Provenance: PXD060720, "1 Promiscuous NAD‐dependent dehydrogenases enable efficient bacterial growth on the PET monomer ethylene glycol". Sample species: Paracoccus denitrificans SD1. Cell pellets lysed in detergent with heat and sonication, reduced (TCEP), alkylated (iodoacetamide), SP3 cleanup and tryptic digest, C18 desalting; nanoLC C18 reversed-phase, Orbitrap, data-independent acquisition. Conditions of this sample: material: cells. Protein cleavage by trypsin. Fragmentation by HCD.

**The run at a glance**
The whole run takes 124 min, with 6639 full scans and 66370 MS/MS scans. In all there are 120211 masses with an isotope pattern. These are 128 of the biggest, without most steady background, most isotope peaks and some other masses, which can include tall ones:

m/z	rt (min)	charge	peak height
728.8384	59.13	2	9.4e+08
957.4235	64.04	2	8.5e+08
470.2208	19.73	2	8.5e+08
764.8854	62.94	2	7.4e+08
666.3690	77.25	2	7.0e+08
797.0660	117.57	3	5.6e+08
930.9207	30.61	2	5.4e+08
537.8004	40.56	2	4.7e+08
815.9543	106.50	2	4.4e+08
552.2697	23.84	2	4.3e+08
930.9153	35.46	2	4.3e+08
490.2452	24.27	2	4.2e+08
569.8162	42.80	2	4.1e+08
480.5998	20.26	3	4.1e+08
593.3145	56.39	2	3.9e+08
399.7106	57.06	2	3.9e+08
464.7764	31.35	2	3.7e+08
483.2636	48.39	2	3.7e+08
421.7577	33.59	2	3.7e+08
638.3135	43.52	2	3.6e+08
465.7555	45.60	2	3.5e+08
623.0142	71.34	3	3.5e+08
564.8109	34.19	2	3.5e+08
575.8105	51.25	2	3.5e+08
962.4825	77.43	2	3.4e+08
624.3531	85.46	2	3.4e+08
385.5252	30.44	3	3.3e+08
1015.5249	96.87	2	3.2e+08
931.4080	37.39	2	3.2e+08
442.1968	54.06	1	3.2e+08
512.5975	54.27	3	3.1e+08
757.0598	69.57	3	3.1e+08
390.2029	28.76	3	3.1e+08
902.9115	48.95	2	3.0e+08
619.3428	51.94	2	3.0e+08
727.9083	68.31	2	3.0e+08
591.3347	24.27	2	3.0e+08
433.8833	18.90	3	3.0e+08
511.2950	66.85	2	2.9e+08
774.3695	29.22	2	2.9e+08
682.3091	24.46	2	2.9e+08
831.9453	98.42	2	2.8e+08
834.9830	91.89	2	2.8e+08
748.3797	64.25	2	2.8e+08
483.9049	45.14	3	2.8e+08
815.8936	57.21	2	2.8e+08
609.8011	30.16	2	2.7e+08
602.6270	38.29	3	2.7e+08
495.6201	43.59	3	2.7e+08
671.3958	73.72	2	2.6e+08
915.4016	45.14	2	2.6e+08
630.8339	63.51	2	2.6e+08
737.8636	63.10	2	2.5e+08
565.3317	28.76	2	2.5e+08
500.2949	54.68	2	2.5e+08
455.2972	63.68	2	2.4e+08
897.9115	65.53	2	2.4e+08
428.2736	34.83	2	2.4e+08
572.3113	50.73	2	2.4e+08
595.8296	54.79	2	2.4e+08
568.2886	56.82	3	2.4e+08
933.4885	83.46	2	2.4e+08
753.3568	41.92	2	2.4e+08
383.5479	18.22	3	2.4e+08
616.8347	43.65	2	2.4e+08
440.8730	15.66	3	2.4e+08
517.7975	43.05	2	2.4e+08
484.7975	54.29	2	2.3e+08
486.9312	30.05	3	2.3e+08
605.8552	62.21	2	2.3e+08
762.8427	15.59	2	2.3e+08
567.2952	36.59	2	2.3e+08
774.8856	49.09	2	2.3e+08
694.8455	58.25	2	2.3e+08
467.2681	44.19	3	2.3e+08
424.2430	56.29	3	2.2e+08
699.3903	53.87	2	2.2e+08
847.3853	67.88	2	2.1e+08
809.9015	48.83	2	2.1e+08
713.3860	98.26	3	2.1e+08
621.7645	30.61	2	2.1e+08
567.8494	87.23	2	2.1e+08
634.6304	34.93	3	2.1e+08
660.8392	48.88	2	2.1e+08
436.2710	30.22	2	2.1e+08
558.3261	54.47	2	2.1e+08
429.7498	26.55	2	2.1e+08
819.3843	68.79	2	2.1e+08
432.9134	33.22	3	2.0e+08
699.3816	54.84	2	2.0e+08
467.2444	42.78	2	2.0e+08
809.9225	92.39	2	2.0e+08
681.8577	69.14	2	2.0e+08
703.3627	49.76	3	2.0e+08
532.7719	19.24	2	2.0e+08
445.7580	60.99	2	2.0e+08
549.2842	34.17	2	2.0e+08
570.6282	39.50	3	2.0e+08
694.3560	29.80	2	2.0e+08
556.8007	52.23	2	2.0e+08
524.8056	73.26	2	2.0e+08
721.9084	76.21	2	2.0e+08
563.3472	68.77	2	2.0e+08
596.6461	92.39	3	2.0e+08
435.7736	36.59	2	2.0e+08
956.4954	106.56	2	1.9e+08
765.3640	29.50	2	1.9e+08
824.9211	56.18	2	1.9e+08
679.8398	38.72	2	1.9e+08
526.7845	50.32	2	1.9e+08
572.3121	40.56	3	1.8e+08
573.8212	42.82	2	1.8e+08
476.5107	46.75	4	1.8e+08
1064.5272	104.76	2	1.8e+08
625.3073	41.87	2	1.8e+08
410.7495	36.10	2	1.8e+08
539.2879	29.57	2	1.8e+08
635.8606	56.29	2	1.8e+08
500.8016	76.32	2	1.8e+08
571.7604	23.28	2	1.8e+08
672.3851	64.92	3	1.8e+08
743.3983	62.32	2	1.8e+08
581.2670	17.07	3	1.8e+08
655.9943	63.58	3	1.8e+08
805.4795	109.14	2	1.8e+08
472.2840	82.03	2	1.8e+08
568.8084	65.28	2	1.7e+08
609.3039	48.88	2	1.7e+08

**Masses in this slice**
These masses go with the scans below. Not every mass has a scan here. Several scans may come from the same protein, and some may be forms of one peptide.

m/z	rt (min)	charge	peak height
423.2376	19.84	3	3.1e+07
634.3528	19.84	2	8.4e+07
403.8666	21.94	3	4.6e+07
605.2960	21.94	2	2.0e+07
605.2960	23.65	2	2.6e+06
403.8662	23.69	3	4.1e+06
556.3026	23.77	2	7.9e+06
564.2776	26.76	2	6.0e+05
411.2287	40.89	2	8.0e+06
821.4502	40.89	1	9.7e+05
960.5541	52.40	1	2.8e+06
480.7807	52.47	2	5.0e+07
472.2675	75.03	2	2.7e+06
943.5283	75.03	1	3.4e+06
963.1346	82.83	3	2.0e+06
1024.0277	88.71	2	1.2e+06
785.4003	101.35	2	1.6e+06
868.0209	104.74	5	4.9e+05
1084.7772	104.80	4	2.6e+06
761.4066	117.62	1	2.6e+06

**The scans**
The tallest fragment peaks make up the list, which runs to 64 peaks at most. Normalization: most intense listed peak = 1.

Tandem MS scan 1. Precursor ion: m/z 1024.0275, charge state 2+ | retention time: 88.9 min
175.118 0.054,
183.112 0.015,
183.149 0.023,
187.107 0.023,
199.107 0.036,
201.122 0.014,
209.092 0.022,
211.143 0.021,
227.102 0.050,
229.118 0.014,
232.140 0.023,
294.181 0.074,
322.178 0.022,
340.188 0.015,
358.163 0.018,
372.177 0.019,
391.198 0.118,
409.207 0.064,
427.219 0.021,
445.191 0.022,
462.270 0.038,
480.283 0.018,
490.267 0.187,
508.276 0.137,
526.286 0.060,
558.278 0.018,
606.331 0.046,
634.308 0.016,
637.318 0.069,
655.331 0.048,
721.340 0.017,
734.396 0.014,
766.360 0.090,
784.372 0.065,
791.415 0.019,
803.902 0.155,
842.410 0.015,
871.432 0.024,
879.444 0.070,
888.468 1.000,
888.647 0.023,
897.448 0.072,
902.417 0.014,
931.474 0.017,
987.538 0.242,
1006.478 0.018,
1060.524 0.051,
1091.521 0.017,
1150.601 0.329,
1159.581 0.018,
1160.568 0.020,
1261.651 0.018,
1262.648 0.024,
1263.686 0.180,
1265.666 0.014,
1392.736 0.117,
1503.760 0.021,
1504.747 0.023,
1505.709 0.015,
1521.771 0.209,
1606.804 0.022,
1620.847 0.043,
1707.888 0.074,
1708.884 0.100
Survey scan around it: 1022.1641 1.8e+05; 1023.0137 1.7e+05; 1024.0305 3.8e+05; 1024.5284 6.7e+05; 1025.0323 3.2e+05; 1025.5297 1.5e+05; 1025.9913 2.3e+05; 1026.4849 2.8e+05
Peak labels:
y1+: 175.118
y2+: 232.140
y6+: 606.331
y7+: 734.396
y8+: 791.415
y9+: 888.468
y10+: 987.538
y11+: 1150.601
y12+: 1263.686
y13+: 1392.736
y14+: 1521.771
y15+: 1620.847
y16+: 1707.888
b2+: 227.102
b3+: 340.188
b4+: 427.219
b5+: 526.286
b6+: 655.331
b7+: 784.372
b8+: 897.448
b9+: 1060.524
b10+: 1159.581
y9-NH3+: 871.432
y14-H2O+: 1503.760
y14-NH3+: 1504.747
b2-H2O+: 209.092
b3-H2O+: 322.178
b4-H2O+: 409.207
b5-H2O+: 508.276
b6-H2O+: 637.318
b7-H2O+: 766.360
b8-H2O+: 879.444
a2+: 199.107
internal IS-H2O: 183.112
internal PI-CO: 183.149
internal SV: 187.107
internal IS: 201.122
internal PI: 211.143
internal VE: 229.118
internal VEE: 358.163
internal EEL: 372.177
internal SVEE: 445.191
y16+ M+1: 1708.884
Sequences that fit:
#1 EPISVEELYVPGQGFGLGR - 99%

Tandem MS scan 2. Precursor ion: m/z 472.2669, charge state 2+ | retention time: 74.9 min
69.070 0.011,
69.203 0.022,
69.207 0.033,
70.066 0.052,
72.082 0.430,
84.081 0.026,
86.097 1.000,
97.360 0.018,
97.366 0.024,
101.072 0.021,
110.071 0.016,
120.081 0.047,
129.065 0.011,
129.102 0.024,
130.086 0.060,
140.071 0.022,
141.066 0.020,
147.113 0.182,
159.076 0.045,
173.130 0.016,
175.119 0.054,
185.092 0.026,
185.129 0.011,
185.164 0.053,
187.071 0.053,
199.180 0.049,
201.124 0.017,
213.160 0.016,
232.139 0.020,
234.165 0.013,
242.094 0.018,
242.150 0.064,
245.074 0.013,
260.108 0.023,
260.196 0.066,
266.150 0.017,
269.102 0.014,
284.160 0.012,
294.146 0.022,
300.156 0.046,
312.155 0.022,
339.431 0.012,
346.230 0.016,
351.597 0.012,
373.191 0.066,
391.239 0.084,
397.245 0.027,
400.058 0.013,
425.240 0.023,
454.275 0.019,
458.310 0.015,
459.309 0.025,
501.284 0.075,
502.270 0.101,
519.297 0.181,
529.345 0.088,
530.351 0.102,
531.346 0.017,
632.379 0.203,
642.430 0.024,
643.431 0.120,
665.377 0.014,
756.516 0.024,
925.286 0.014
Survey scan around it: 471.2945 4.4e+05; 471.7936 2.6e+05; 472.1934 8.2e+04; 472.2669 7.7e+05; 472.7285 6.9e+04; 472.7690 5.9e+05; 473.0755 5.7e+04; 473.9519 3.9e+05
Peak labels:
y1+: 147.113
y2+: 260.196
y3+: 391.239
y4+: 519.297
y5+: 632.379
b3+: 312.155
b4+: 425.240
y1-H2O+: 129.102
y1-NH3+: 130.086
y4-H2O+: 501.284
y4-NH3+: 502.270
b3-H2O+: 294.146
a2+: 185.092
a3+: 284.160
a4+: 397.245
internal TV-CO: 173.130
internal VI-CO: 185.164
internal TV: 201.124
internal VI: 213.160
internal IQ: 242.150
internal QM: 260.108
internal IQM: 373.191
imm V: 72.082
imm K-NH3: 84.081
imm L/I: 86.097
imm Q: 101.072
Sequences that fit:
#1 [Gln->pyro-Glu]-QTVIQMLK - 99%

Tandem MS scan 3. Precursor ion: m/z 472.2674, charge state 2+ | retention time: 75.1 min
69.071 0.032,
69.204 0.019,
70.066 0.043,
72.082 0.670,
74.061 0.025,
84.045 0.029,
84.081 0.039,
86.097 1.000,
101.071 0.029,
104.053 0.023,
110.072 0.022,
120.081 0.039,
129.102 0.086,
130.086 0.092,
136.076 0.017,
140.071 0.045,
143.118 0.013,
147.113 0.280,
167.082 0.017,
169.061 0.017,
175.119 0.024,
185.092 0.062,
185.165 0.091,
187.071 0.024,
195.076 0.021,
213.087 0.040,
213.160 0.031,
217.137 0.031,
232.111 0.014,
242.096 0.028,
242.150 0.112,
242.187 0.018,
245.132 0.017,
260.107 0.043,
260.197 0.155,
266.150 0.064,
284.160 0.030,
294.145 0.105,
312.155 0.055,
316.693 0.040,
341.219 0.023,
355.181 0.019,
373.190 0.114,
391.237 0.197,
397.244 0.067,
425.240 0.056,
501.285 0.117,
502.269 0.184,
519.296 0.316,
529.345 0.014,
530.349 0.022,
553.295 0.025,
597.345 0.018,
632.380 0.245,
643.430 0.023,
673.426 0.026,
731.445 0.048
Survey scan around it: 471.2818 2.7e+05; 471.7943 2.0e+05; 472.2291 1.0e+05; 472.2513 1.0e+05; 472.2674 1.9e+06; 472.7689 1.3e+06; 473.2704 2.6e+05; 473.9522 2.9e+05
The same precursor as scan 2 and at about the same time. The peaks in common include scan 2's b3+, b4+, y1+, y2+, y3+, y4+ and y5+.
Peak labels:
y1+: 147.113
y2+: 260.197
y3+: 391.237
y4+: 519.296
y5+: 632.380
y5++: 316.693
y6+: 731.445
b2+: 213.087
b3+: 312.155
b4+: 425.240
b5+: 553.295
y1-H2O+: 129.102
y1-NH3+: 130.086
y2-H2O+: 242.187
y4-H2O+: 501.285
y4-NH3+: 502.269
b2-H2O+: 195.076
b3-H2O+: 294.145
a1+: 84.045
a2+: 185.092
a3+: 284.160
a4+: 397.244
internal VI-CO: 185.165
internal VI: 213.160
internal ML-CO: 217.137
internal QM-CO: 232.111
internal IQ: 242.150
internal ML: 245.132
internal QM: 260.107
internal VIQ: 341.219
internal IQM: 373.190
imm V: 72.082
imm T: 74.061
imm K-NH3: 84.081
imm L/I: 86.097
imm Q: 101.071
imm M: 104.053
Sequences that fit:
#1 [Gln->pyro-Glu]-QTVIQMLK - 99%

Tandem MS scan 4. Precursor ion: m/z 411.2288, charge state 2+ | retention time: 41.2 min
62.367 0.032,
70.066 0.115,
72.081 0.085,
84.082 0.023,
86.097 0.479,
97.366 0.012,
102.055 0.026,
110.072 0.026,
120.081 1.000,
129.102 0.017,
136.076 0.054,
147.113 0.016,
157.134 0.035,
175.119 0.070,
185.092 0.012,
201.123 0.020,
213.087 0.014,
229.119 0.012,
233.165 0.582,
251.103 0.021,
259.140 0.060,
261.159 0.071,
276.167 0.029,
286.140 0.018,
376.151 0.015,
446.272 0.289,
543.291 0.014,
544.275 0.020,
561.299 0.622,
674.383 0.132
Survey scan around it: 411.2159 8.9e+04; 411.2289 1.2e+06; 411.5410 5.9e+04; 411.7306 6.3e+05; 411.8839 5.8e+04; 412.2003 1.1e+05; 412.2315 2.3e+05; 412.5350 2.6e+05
Peak labels:
y1+: 175.119
y2+: 276.167
y4+: 446.272
y5+: 561.299
y6+: 674.383
b2+: 261.159
y2-NH3+: 259.140
y5-H2O+: 543.291
y5-NH3+: 544.275
a2+: 233.165
internal LN[Deamidated]-CO: 201.123
internal LN[Deamidated]: 229.119
internal LN[Deamidated]G: 286.140
imm L/I: 86.097
imm F: 120.081
Sequences that fit:
#1 FLN[Deamidated]GITR - 99%

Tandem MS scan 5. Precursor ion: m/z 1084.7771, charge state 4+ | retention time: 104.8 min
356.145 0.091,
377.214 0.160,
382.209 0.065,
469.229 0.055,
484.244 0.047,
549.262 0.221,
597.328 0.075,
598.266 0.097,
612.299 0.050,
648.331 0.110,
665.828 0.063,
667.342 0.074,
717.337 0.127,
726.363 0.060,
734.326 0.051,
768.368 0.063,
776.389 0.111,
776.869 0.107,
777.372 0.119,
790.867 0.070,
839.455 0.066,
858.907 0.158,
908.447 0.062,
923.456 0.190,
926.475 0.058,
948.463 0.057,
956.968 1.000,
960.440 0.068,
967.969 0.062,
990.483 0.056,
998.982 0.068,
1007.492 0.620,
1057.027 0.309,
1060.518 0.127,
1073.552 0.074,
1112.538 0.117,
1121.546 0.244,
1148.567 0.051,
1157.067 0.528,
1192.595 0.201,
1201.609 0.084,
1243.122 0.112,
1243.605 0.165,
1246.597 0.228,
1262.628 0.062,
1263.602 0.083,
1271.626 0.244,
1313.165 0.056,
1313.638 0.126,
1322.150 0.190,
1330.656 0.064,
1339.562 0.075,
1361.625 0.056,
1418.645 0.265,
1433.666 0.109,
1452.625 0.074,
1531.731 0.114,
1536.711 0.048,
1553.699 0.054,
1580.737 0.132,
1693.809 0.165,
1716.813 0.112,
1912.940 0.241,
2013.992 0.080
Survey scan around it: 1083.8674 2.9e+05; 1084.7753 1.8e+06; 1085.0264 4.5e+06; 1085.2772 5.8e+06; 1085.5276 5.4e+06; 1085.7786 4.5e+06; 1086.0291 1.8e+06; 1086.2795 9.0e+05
Peak labels:
y3+: 377.214
y5+: 549.262
y6+: 648.331
y7+: 776.389
y8+: 923.456
y9+: 1060.518
y10+: 1246.597
y11+: 1361.625
y12+: 1418.645
y13+: 1531.731
y15+: 1716.813
y15++: 858.907
y16++: 908.447
y17+: 1912.940
y17++: 956.968
y18+: 2013.992
y18++: 1007.492
y19++: 1057.027
y20++: 1121.546
y21++: 1157.067
y22++: 1192.595
y23++: 1243.122
y24++: 1271.626
y25++: 1322.150
b5+: 597.328
b7+: 839.455
b8+: 926.475
b9+: 1073.552
b10+: 1201.609
b11+: 1330.656
b11++: 665.828
b12+: 1433.666
b12++: 717.337
b13+: 1580.737
b13++: 790.867
b14+: 1693.809
b20++: 1112.538
y17-NH3++: 948.463
y18-NH3++: 998.982
y21-NH3++: 1148.567
y24-H2O++: 1262.628
b11-NH3+: 1313.638
b17-H2O++: 967.969
internal PEE: 356.145
internal PVGQ: 382.209
internal PEEL: 469.229
internal KPEE: 484.244
Sequences that fit:
#1 IKPEELESFQECFLTGTAAEVTPVGQIGDWHFQVGDTTR - 90%

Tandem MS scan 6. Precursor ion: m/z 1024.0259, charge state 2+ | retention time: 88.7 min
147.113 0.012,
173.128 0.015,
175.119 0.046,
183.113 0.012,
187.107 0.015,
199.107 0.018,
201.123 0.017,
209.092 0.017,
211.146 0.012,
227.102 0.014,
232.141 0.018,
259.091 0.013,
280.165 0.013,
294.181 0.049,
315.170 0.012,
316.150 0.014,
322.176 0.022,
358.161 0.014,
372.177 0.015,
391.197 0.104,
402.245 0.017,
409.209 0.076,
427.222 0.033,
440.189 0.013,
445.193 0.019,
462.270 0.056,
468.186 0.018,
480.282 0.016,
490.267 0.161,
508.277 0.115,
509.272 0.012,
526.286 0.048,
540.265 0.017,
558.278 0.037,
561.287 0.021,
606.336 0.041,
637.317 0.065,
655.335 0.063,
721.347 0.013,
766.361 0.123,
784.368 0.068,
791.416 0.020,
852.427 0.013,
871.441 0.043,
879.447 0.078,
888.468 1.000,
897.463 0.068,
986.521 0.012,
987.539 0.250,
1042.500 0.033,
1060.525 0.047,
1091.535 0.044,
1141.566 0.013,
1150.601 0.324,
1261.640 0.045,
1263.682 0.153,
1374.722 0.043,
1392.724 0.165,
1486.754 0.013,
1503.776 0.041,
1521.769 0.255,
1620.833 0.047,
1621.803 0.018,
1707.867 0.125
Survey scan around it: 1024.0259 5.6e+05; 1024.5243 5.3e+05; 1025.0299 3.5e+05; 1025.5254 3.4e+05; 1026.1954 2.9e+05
Same precursor as scan 1 and at about the same time. The peaks in common include that scan's y9+, y10+, y11+, y12+, y13+, y14+, y15+ and y16+.
Peak labels:
y1+: 175.119
y2+: 232.141
y4+: 402.245
y6+: 606.336
y8+: 791.416
y9+: 888.468
y10+: 987.539
y11+: 1150.601
y12+: 1263.682
y13+: 1392.724
y14+: 1521.769
y15+: 1620.833
y16+: 1707.867
b2+: 227.102
b4+: 427.222
b5+: 526.286
b6+: 655.335
b7+: 784.368
b8+: 897.463
b9+: 1060.525
y9-NH3+: 871.441
y13-H2O+: 1374.722
b2-H2O+: 209.092
b3-H2O+: 322.176
b4-H2O+: 409.209
b5-H2O+: 508.277
b6-H2O+: 637.317
b7-H2O+: 766.361
b8-H2O+: 879.447
b9-H2O+: 1042.500
a2+: 199.107
internal IS-CO: 173.128
internal IS-H2O: 183.113
internal SV: 187.107
internal IS: 201.123
internal PI: 211.146
internal EE: 259.091
internal SVE: 316.150
internal VEE: 358.161
internal EEL: 372.177
internal SVEE: 445.193
Sequences that fit:
#1 EPISVEELYVPGQGFGLGR - 99%

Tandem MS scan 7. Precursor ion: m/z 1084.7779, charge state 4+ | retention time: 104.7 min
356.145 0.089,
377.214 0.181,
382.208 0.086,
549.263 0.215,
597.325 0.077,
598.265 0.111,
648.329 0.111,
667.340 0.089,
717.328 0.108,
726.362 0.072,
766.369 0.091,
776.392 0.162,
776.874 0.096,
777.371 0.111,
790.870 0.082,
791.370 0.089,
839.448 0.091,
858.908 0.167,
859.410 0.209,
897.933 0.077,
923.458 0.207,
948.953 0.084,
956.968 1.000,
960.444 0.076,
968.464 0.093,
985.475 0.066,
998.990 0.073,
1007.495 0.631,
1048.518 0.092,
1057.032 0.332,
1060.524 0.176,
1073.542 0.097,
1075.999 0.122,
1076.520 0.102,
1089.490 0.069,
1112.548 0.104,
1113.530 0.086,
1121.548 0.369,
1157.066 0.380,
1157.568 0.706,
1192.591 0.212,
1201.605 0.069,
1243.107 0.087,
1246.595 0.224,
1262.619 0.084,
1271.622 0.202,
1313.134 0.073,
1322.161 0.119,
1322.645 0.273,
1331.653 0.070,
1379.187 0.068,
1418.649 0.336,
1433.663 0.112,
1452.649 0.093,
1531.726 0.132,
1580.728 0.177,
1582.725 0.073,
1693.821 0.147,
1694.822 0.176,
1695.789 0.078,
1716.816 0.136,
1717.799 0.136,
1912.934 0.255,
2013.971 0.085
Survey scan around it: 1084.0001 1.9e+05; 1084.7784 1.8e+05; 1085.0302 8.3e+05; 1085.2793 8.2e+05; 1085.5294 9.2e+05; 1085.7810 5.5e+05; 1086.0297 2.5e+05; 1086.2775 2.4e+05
The same precursor as scan 5 and at about the same time. Shared peaks include that scan's y18++, y19++, y20++, y21++, y22++, y23++, y24++ and y25++.
Peak labels:
y3+: 377.214
y5+: 549.263
y6+: 648.329
y7+: 776.392
y8+: 923.458
y9+: 1060.524
y10+: 1246.595
y12+: 1418.649
y13+: 1531.726
y13++: 766.369
y15+: 1716.816
y15++: 858.908
y17+: 1912.934
y17++: 956.968
y18+: 2013.971
y18++: 1007.495
y19++: 1057.032
y20++: 1121.548
y21++: 1157.066
y22++: 1192.591
y23++: 1243.107
y24++: 1271.622
y25++: 1322.161
b5+: 597.325
b7+: 839.448
b9+: 1073.542
b10+: 1201.605
b12+: 1433.663
b12++: 717.328
b13+: 1580.728
b13++: 790.870
b14+: 1693.821
b15++: 897.933
y18-NH3++: 998.990
y19-NH3++: 1048.518
y24-H2O++: 1262.619
y25-H2O++: 1313.134
internal PEE: 356.145
internal PVGQ: 382.208
b13++ M+1: 791.370
y15++ M+1: 859.410
y21++ M+1: 1157.568
b14+ M+1: 1694.822
Sequences that fit:
#1 IKPEELESFQECFLTGTAAEVTPVGQIGDWHFQVGDTTR - 90%

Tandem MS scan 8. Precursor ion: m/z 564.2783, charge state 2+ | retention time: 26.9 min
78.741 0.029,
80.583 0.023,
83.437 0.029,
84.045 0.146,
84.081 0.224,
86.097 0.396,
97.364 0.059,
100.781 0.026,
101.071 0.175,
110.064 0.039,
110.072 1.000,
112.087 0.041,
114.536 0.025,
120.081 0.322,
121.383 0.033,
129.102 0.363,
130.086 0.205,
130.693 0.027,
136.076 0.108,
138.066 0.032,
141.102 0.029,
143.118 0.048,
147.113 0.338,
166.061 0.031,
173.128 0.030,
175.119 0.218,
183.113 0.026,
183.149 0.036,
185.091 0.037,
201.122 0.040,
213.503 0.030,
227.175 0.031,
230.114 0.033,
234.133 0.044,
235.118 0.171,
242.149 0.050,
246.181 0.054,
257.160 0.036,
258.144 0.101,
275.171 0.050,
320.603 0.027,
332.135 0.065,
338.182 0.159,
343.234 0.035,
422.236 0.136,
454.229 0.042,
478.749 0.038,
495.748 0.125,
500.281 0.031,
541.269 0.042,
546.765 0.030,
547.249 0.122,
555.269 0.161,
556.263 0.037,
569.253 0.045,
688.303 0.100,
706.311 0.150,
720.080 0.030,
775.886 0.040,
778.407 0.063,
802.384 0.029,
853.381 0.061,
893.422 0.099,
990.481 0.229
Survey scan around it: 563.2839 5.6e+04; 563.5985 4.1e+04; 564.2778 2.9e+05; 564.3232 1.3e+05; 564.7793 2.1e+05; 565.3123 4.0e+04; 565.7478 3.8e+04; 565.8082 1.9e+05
Peak labels:
y1+: 147.113
y2+: 275.171
y3+: 422.236
y6+: 778.407
y7+: 893.422
y8+: 990.481
y8++: 495.748
b2+: 235.118
b6+: 706.311
b7+: 853.381
y1-H2O+: 129.102
y1-NH3+: 130.086
y2-H2O+: 257.160
y2-NH3+: 258.144
b3-H2O+: 332.135
b6-H2O+: 688.303
prec-H2O++: 555.269
internal LQ: 242.149
internal PDLQ: 454.229
internal PDLQD: 569.253
imm Q-NH3: 84.045
imm K-NH3: 84.081
imm L/I: 86.097
imm Q: 101.071
imm H: 110.072
imm F: 120.081
Sequences that fit:
#1 HPDLQDFQK - 99%

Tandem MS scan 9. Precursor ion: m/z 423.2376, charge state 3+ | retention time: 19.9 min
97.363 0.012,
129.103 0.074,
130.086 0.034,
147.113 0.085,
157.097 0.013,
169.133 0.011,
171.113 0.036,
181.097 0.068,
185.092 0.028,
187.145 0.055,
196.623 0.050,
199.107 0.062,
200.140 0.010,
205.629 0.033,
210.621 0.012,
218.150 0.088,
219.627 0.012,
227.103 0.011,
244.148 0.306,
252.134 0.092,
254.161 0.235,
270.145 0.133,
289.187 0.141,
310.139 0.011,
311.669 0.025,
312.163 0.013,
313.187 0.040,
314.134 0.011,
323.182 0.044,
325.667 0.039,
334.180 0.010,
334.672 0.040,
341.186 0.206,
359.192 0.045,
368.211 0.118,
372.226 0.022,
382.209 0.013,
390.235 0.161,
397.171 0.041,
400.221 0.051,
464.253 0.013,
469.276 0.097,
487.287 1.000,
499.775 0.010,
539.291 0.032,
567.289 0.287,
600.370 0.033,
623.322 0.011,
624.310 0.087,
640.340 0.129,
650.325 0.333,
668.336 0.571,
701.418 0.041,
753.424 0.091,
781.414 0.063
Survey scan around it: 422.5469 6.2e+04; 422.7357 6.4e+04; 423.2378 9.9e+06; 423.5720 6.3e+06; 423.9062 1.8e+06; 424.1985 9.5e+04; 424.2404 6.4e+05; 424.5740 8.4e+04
Peak labels:
y1+: 147.113
y2+: 218.150
y3+: 289.187
y4+: 390.235
y5+: 487.287
y5++: 244.148
y6+: 600.370
y7+: 701.418
b2+: 254.161
b4++: 219.627
b5+: 567.289
b6+: 668.336
b6++: 334.672
b7+: 781.414
y1-H2O+: 129.103
y1-NH3+: 130.086
y2-H2O+: 200.140
y4-H2O+: 372.226
y5-H2O+: 469.276
b3-H2O+: 323.182
b4-H2O++: 210.621
b6-H2O+: 650.325
b6-H2O++: 325.667
b7-H2O++: 382.209
a5+: 539.291
a6+: 640.340
a7+: 753.424
internal PS-CO: 157.097
internal PT-CO: 171.113
internal PT-H2O: 181.097
internal PS: 185.092
internal PT: 199.107
internal PE: 227.103
internal PTA-H2O: 252.134
internal PTA: 270.145
internal SPE: 314.134
Sequences that fit:
#1 RPSPETIPTAAK - 99%

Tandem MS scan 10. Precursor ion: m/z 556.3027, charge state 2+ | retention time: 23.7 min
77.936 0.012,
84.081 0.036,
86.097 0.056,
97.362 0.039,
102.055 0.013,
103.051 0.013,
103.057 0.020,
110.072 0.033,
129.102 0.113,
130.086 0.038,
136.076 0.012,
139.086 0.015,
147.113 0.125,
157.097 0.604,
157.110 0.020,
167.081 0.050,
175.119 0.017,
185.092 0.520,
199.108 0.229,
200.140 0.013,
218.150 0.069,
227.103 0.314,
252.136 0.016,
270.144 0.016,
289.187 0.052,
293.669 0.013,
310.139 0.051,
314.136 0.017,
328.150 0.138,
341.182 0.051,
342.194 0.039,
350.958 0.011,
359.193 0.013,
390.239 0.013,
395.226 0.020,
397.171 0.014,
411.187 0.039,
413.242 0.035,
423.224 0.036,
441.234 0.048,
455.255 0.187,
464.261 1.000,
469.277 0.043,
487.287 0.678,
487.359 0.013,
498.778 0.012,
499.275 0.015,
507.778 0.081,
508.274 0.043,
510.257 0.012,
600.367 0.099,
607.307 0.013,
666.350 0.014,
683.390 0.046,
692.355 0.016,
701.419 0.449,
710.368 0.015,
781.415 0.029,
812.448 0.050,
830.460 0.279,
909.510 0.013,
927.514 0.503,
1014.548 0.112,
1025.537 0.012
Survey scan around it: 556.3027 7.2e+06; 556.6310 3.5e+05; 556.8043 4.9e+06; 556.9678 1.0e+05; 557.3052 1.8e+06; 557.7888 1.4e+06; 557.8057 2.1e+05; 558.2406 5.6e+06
Compared with scan 9, the neutral mass is about 156.10 Da lighter. Recurring here: scan 9's y1+, y2+, y3+, y4+, y5+, y6+ and y7+. Moved by the same mass: that scan's b5+ to 411.187 (b4+ here).
Peak labels:
y1+: 147.113
y2+: 218.150
y3+: 289.187
y4+: 390.239
y5+: 487.287
y6+: 600.367
y7+: 701.419
y8+: 830.460
y9+: 927.514
y9++: 464.261
y10+: 1014.548
y10++: 507.778
b2+: 185.092
b4+: 411.187
y1-H2O+: 129.102
y1-NH3+: 130.086
y2-H2O+: 200.140
y5-H2O+: 469.277
y8-H2O+: 812.448
y9-H2O+: 909.510
y9-H2O++: 455.255
b2-H2O+: 167.081
b6-H2O+: 607.307
a2+: 157.097
internal PT: 199.108
internal PE: 227.103
internal PTA-H2O: 252.136
internal PTA: 270.144
internal PET-H2O: 310.139
internal SPE: 314.136
internal PET: 328.150
internal PTAA: 341.182
internal TIPT: 413.242
internal PETI: 441.234
imm K-NH3: 84.081
imm L/I: 86.097
imm E: 102.055
Sequences that fit:
#1 PSPETIPTAAK - 99%

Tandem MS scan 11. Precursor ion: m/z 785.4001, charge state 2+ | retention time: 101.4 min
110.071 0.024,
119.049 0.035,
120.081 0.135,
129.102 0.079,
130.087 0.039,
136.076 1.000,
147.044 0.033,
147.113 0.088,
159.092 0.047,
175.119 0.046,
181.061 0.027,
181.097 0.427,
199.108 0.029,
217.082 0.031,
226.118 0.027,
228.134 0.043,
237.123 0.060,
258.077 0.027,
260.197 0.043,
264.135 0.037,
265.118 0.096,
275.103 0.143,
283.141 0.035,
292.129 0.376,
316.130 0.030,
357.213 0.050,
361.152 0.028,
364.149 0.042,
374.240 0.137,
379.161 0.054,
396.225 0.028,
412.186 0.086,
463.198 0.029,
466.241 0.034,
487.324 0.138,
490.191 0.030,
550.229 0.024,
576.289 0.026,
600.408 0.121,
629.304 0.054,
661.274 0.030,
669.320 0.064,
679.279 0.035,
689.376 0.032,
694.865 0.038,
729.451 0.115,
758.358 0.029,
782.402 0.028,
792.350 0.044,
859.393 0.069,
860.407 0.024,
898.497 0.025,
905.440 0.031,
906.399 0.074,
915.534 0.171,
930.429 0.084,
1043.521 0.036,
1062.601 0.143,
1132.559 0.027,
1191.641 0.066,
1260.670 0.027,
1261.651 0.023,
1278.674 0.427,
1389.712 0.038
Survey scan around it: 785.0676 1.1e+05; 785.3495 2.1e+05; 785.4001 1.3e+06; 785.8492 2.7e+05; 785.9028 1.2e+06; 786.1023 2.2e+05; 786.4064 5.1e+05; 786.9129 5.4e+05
Peak labels:
y1+: 147.113
y2+: 260.197
y3+: 374.240
y4+: 487.324
y5+: 600.408
y6+: 729.451
y7+: 915.534
y8+: 1062.601
y9+: 1191.641
y10+: 1278.674
b2+: 292.129
b3+: 379.161
y1-H2O+: 129.102
y1-NH3+: 130.087
y3-NH3+: 357.213
y7-NH3+: 898.497
y10-H2O+: 1260.670
y10-NH3+: 1261.651
y11-NH3+: 1389.712
y11-H2O++: 694.865
b2-NH3+: 275.103
b3-H2O+: 361.152
b4-H2O+: 490.191
a2+: 264.135
internal SE: 217.082
internal LN: 228.134
internal WE: 316.130
internal SEF: 364.149
internal EFW: 463.198
internal SEFW: 550.229
imm F: 120.081
imm Y: 136.076
imm W: 159.092
Sequences that fit:
#1 YQSEFWELLNLK - 99%

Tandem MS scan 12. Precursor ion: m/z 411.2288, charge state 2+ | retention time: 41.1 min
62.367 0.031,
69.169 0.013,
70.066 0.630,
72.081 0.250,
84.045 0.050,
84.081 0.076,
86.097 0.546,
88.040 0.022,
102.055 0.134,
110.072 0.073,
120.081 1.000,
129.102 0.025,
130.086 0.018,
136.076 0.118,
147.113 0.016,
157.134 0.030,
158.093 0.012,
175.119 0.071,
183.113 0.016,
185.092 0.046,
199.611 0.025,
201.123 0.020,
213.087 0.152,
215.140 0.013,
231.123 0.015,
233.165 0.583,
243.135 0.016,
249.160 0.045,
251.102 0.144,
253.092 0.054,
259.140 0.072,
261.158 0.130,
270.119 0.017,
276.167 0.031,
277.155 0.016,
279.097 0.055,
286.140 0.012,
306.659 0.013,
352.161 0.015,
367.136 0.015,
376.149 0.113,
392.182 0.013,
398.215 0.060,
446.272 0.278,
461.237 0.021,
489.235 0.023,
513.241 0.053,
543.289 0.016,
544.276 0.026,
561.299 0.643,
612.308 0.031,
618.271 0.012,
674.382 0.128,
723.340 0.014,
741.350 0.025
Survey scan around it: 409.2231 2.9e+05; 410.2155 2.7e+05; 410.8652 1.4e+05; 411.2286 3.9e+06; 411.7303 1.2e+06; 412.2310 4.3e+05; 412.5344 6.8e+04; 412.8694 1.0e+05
Same precursor as scan 4 and at about the same time. Recurring here: that scan's b2+, y1+, y2+, y4+, y5+ and y6+.
Peak labels:
y1+: 175.119
y2+: 276.167
y4+: 446.272
y5+: 561.299
y6+: 674.382
b2+: 261.158
y1-NH3+: 158.093
y2-NH3+: 259.140
y5-H2O+: 543.289
y5-NH3+: 544.276
a2+: 233.165
internal IT: 215.140
internal LN[Deamidated]G: 286.140
imm L/I: 86.097
imm F: 120.081
Sequences that fit:
#1 FLN[Deamidated]GITR - 99%

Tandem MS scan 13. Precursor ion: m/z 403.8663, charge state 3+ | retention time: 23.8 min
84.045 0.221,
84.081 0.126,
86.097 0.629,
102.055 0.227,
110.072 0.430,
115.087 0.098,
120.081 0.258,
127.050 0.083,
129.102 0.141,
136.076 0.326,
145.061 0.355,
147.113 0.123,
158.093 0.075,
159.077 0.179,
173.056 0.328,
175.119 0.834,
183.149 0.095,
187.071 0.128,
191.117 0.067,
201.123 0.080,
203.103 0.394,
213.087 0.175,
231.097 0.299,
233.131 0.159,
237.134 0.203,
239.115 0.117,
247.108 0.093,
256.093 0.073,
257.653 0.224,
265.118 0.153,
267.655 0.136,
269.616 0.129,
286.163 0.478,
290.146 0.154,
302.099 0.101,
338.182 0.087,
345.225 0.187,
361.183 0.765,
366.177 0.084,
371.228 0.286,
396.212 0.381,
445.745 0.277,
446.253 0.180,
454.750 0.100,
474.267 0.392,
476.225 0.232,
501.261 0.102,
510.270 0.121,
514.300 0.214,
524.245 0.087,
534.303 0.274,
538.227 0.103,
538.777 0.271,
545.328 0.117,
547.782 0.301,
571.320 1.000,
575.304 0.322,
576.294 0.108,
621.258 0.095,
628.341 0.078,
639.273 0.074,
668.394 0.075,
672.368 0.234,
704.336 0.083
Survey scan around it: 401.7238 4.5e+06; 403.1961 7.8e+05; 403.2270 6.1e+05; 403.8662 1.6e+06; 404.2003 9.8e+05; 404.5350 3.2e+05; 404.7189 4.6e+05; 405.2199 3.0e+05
Peak labels:
y1+: 175.119
y2+: 290.146
y3+: 361.183
y4+: 474.267
y5+: 571.320
y5++: 286.163
y6+: 672.368
y8++: 454.750
y10++: 547.782
b2+: 173.056
b3+: 302.099
b5+: 538.227
b5++: 269.616
b6+: 639.273
y1-NH3+: 158.093
y7-H2O++: 396.212
y8-H2O++: 445.745
y9-H2O++: 510.270
y10-H2O++: 538.777
b6-H2O+: 621.258
a2+: 145.061
internal GE-CO: 159.077
internal GE: 187.071
internal VH: 237.134
internal HT: 239.115
internal VHT: 338.182
internal EVH: 366.177
imm E-H2O: 84.045
imm L/I: 86.097
imm E: 102.055
imm H: 110.072
Sequences that fit:
#1 DGEVHTPLADR - 99%

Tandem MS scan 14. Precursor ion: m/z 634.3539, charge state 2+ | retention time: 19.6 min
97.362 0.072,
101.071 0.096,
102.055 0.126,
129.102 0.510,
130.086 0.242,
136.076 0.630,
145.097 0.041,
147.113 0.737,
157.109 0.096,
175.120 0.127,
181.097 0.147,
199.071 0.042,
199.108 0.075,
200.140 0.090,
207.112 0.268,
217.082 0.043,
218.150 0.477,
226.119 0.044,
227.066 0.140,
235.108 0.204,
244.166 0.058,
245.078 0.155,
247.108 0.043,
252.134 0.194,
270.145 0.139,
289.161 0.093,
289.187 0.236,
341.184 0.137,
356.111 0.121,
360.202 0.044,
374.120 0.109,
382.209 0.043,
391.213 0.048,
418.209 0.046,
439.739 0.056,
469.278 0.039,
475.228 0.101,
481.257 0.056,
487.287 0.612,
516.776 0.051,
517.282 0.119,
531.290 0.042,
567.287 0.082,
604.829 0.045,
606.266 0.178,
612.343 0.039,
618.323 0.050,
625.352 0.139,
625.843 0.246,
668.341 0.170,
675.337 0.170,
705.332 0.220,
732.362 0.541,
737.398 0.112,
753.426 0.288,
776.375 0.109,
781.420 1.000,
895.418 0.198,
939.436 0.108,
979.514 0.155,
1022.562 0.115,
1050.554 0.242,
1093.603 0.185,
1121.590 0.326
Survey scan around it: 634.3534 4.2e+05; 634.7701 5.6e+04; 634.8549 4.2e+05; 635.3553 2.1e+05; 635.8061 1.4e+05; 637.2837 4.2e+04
Same neutral mass as scan 9, in a different charge state and at about the same time. Shared peaks include scan 9's b5+, b6+, b7+, y1+, y2+, y3+ and y5+.
Peak labels:
y1+: 147.113
y2+: 218.150
y3+: 289.187
y5+: 487.287
b5+: 567.287
b6+: 668.341
b7+: 781.420
b7++: 391.213
b8++: 439.739
b9+: 979.514
b10+: 1050.554
b11+: 1121.590
y1-H2O+: 129.102
y1-NH3+: 130.086
y2-H2O+: 200.140
y5-H2O+: 469.278
b7-H2O++: 382.209
b9-H2O++: 481.257
b10-H2O++: 516.776
a7+: 753.426
a10+: 1022.562
a11+: 1093.603
prec-H2O++: 625.352
prec-NH3++: 625.843
internal PT-H2O: 181.097
internal PT: 199.108
internal PTA-H2O: 252.134
internal PTA: 270.145
internal PTAA: 341.184
imm E: 102.055
Sequences that fit:
#1 RPSPETIPTAAK - 99%

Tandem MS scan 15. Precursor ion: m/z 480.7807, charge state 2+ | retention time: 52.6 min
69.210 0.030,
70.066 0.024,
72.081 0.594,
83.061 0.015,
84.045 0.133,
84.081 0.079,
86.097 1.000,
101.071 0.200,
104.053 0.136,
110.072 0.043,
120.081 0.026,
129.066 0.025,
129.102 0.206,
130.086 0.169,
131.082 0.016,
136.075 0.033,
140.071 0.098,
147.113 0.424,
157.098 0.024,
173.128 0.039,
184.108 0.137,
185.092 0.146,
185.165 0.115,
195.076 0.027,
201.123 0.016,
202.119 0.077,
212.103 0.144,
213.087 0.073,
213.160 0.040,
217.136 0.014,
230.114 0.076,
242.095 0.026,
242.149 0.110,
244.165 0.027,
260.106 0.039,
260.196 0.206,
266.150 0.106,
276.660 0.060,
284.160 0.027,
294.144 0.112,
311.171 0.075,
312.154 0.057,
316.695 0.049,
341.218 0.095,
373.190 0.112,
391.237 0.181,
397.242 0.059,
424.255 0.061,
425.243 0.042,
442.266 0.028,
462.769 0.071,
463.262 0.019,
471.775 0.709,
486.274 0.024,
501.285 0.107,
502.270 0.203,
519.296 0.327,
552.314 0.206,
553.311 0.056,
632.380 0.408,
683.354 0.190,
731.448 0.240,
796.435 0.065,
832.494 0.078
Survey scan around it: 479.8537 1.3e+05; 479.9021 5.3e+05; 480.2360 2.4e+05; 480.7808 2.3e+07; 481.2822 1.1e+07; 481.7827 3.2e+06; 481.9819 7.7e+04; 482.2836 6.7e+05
Compared with scan 3, the neutral mass is about 17.03 Da heavier. The peaks in common include that scan's y1+, y2+, y3+, y4+, y5+, y5++ and y6+. Moved by the same mass: that scan's b2+ to 230.114, b4+ to 442.266.
Peak labels:
y1+: 147.113
y2+: 260.196
y3+: 391.237
y4+: 519.296
y5+: 632.380
y5++: 316.695
y6+: 731.448
y7+: 832.494
b2+: 230.114
b4+: 442.266
y1-H2O+: 129.102
y1-NH3+: 130.086
y4-H2O+: 501.285
y4-NH3+: 502.270
b2-H2O+: 212.103
b2-NH3+: 213.087
b3-H2O+: 311.171
b3-NH3+: 312.154
b4-H2O+: 424.255
b4-NH3+: 425.243
b5-H2O+: 552.314
b6-H2O+: 683.354
b7-H2O+: 796.435
a1+: 101.071
a2+: 202.119
prec-H2O++: 471.775
internal TV-CO: 173.128
internal VI-CO: 185.165
internal TV: 201.123
internal VI: 213.160
internal IQ: 242.149
internal QM: 260.106
internal VIQ: 341.218
internal IQM: 373.190
internal IQML: 486.274
imm V: 72.081
imm Q-NH3: 84.045
imm K-NH3: 84.081
imm L/I: 86.097
imm M: 104.053
Sequences that fit:
#1 QTVIQMLK - 99%

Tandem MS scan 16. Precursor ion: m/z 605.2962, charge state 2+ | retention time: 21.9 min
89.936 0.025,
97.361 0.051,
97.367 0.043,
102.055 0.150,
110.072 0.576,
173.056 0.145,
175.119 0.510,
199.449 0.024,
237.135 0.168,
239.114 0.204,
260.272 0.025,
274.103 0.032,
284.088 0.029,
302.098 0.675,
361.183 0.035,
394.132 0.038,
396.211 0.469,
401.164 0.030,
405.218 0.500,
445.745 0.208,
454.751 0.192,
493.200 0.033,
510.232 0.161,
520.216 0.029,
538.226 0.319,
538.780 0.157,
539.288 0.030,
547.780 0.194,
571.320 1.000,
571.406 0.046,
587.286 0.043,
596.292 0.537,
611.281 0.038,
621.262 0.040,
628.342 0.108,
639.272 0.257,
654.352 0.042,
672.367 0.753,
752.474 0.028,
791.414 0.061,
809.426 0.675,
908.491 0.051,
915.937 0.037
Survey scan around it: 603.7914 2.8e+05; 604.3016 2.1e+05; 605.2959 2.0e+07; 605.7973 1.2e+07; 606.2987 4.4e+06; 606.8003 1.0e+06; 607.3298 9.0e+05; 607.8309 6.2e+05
Same neutral mass as scan 13, in a different charge state, but 2 min earlier. Shared peaks include that scan's b5+, b6+, y1+, y3+, y5+, y6+, y8++ and y10++.
Peak labels:
y1+: 175.119
y3+: 361.183
y5+: 571.320
y6+: 672.367
y7+: 809.426
y7++: 405.218
y8+: 908.491
y8++: 454.751
y10++: 547.780
b2+: 173.056
b3+: 302.098
b4+: 401.164
b5+: 538.226
b6+: 639.272
y6-H2O+: 654.352
y7-H2O+: 791.414
y7-H2O++: 396.211
y8-H2O++: 445.745
y10-H2O++: 538.780
b3-H2O+: 284.088
b5-H2O+: 520.216
b6-H2O+: 621.262
a3+: 274.103
a5+: 510.232
a6+: 611.281
prec-H2O++: 596.292
internal VH: 237.135
internal HT: 239.114
imm E: 102.055
imm H: 110.072
Sequences that fit:
#1 DGEVHTPLADR - 99%

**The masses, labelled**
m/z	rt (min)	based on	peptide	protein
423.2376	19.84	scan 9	RPSPETIPTAAK	ilvE
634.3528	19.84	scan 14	RPSPETIPTAAK	ilvE
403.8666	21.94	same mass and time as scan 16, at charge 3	DGEVHTPLADR	ilvE
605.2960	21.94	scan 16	DGEVHTPLADR	ilvE
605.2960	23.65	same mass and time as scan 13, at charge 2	DGEVHTPLADR	ilvE
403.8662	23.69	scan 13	DGEVHTPLADR	ilvE
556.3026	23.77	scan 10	PSPETIPTAAK	ilvE
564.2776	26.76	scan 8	HPDLQDFQK	Glycosyltransferase 61 catalytic domain-containing protein (A1B3K4)
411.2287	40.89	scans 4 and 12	FLN[Deamidated]GITR	ilvE
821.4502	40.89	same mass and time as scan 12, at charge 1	FLN[Deamidated]GITR	ilvE
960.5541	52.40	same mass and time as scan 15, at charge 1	QTVIQMLK	ilvE
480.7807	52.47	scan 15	QTVIQMLK	ilvE
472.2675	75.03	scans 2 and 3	[Gln->pyro-Glu]-QTVIQMLK	ilvE
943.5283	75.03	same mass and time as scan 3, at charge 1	[Gln->pyro-Glu]-QTVIQMLK	ilvE
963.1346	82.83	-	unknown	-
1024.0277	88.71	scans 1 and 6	EPISVEELYVPGQGFGLGR	Glycosyltransferase 61 catalytic domain-containing protein (A1B3K4)
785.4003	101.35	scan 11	YQSEFWELLNLK	Glycosyltransferase 61 catalytic domain-containing protein (A1B3K4)
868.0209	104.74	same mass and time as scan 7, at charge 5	IKPEELESFQECFLTGTAAEVTPVGQIGDWHFQVGDTTR	ilvE
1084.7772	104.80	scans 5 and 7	IKPEELESFQECFLTGTAAEVTPVGQIGDWHFQVGDTTR	ilvE
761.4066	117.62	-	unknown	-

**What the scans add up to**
- Scans 1, 6, 8 and 11: 3 peptides of Glycosyltransferase 61 catalytic domain-containing protein (Pden_2006, A1B3K4). These scans cover residues 84-104 and 112-130 of its 339 residues.
- Scans 2, 3, 4, 5, 7, 9, 10, 12, 13, 14, 15 and 16: 6 peptides of Branched-chain-amino-acid aminotransferase (ilvE, A1B595). These scans cover residues 147-158, 203-228 and 239-277 of its 289 residues.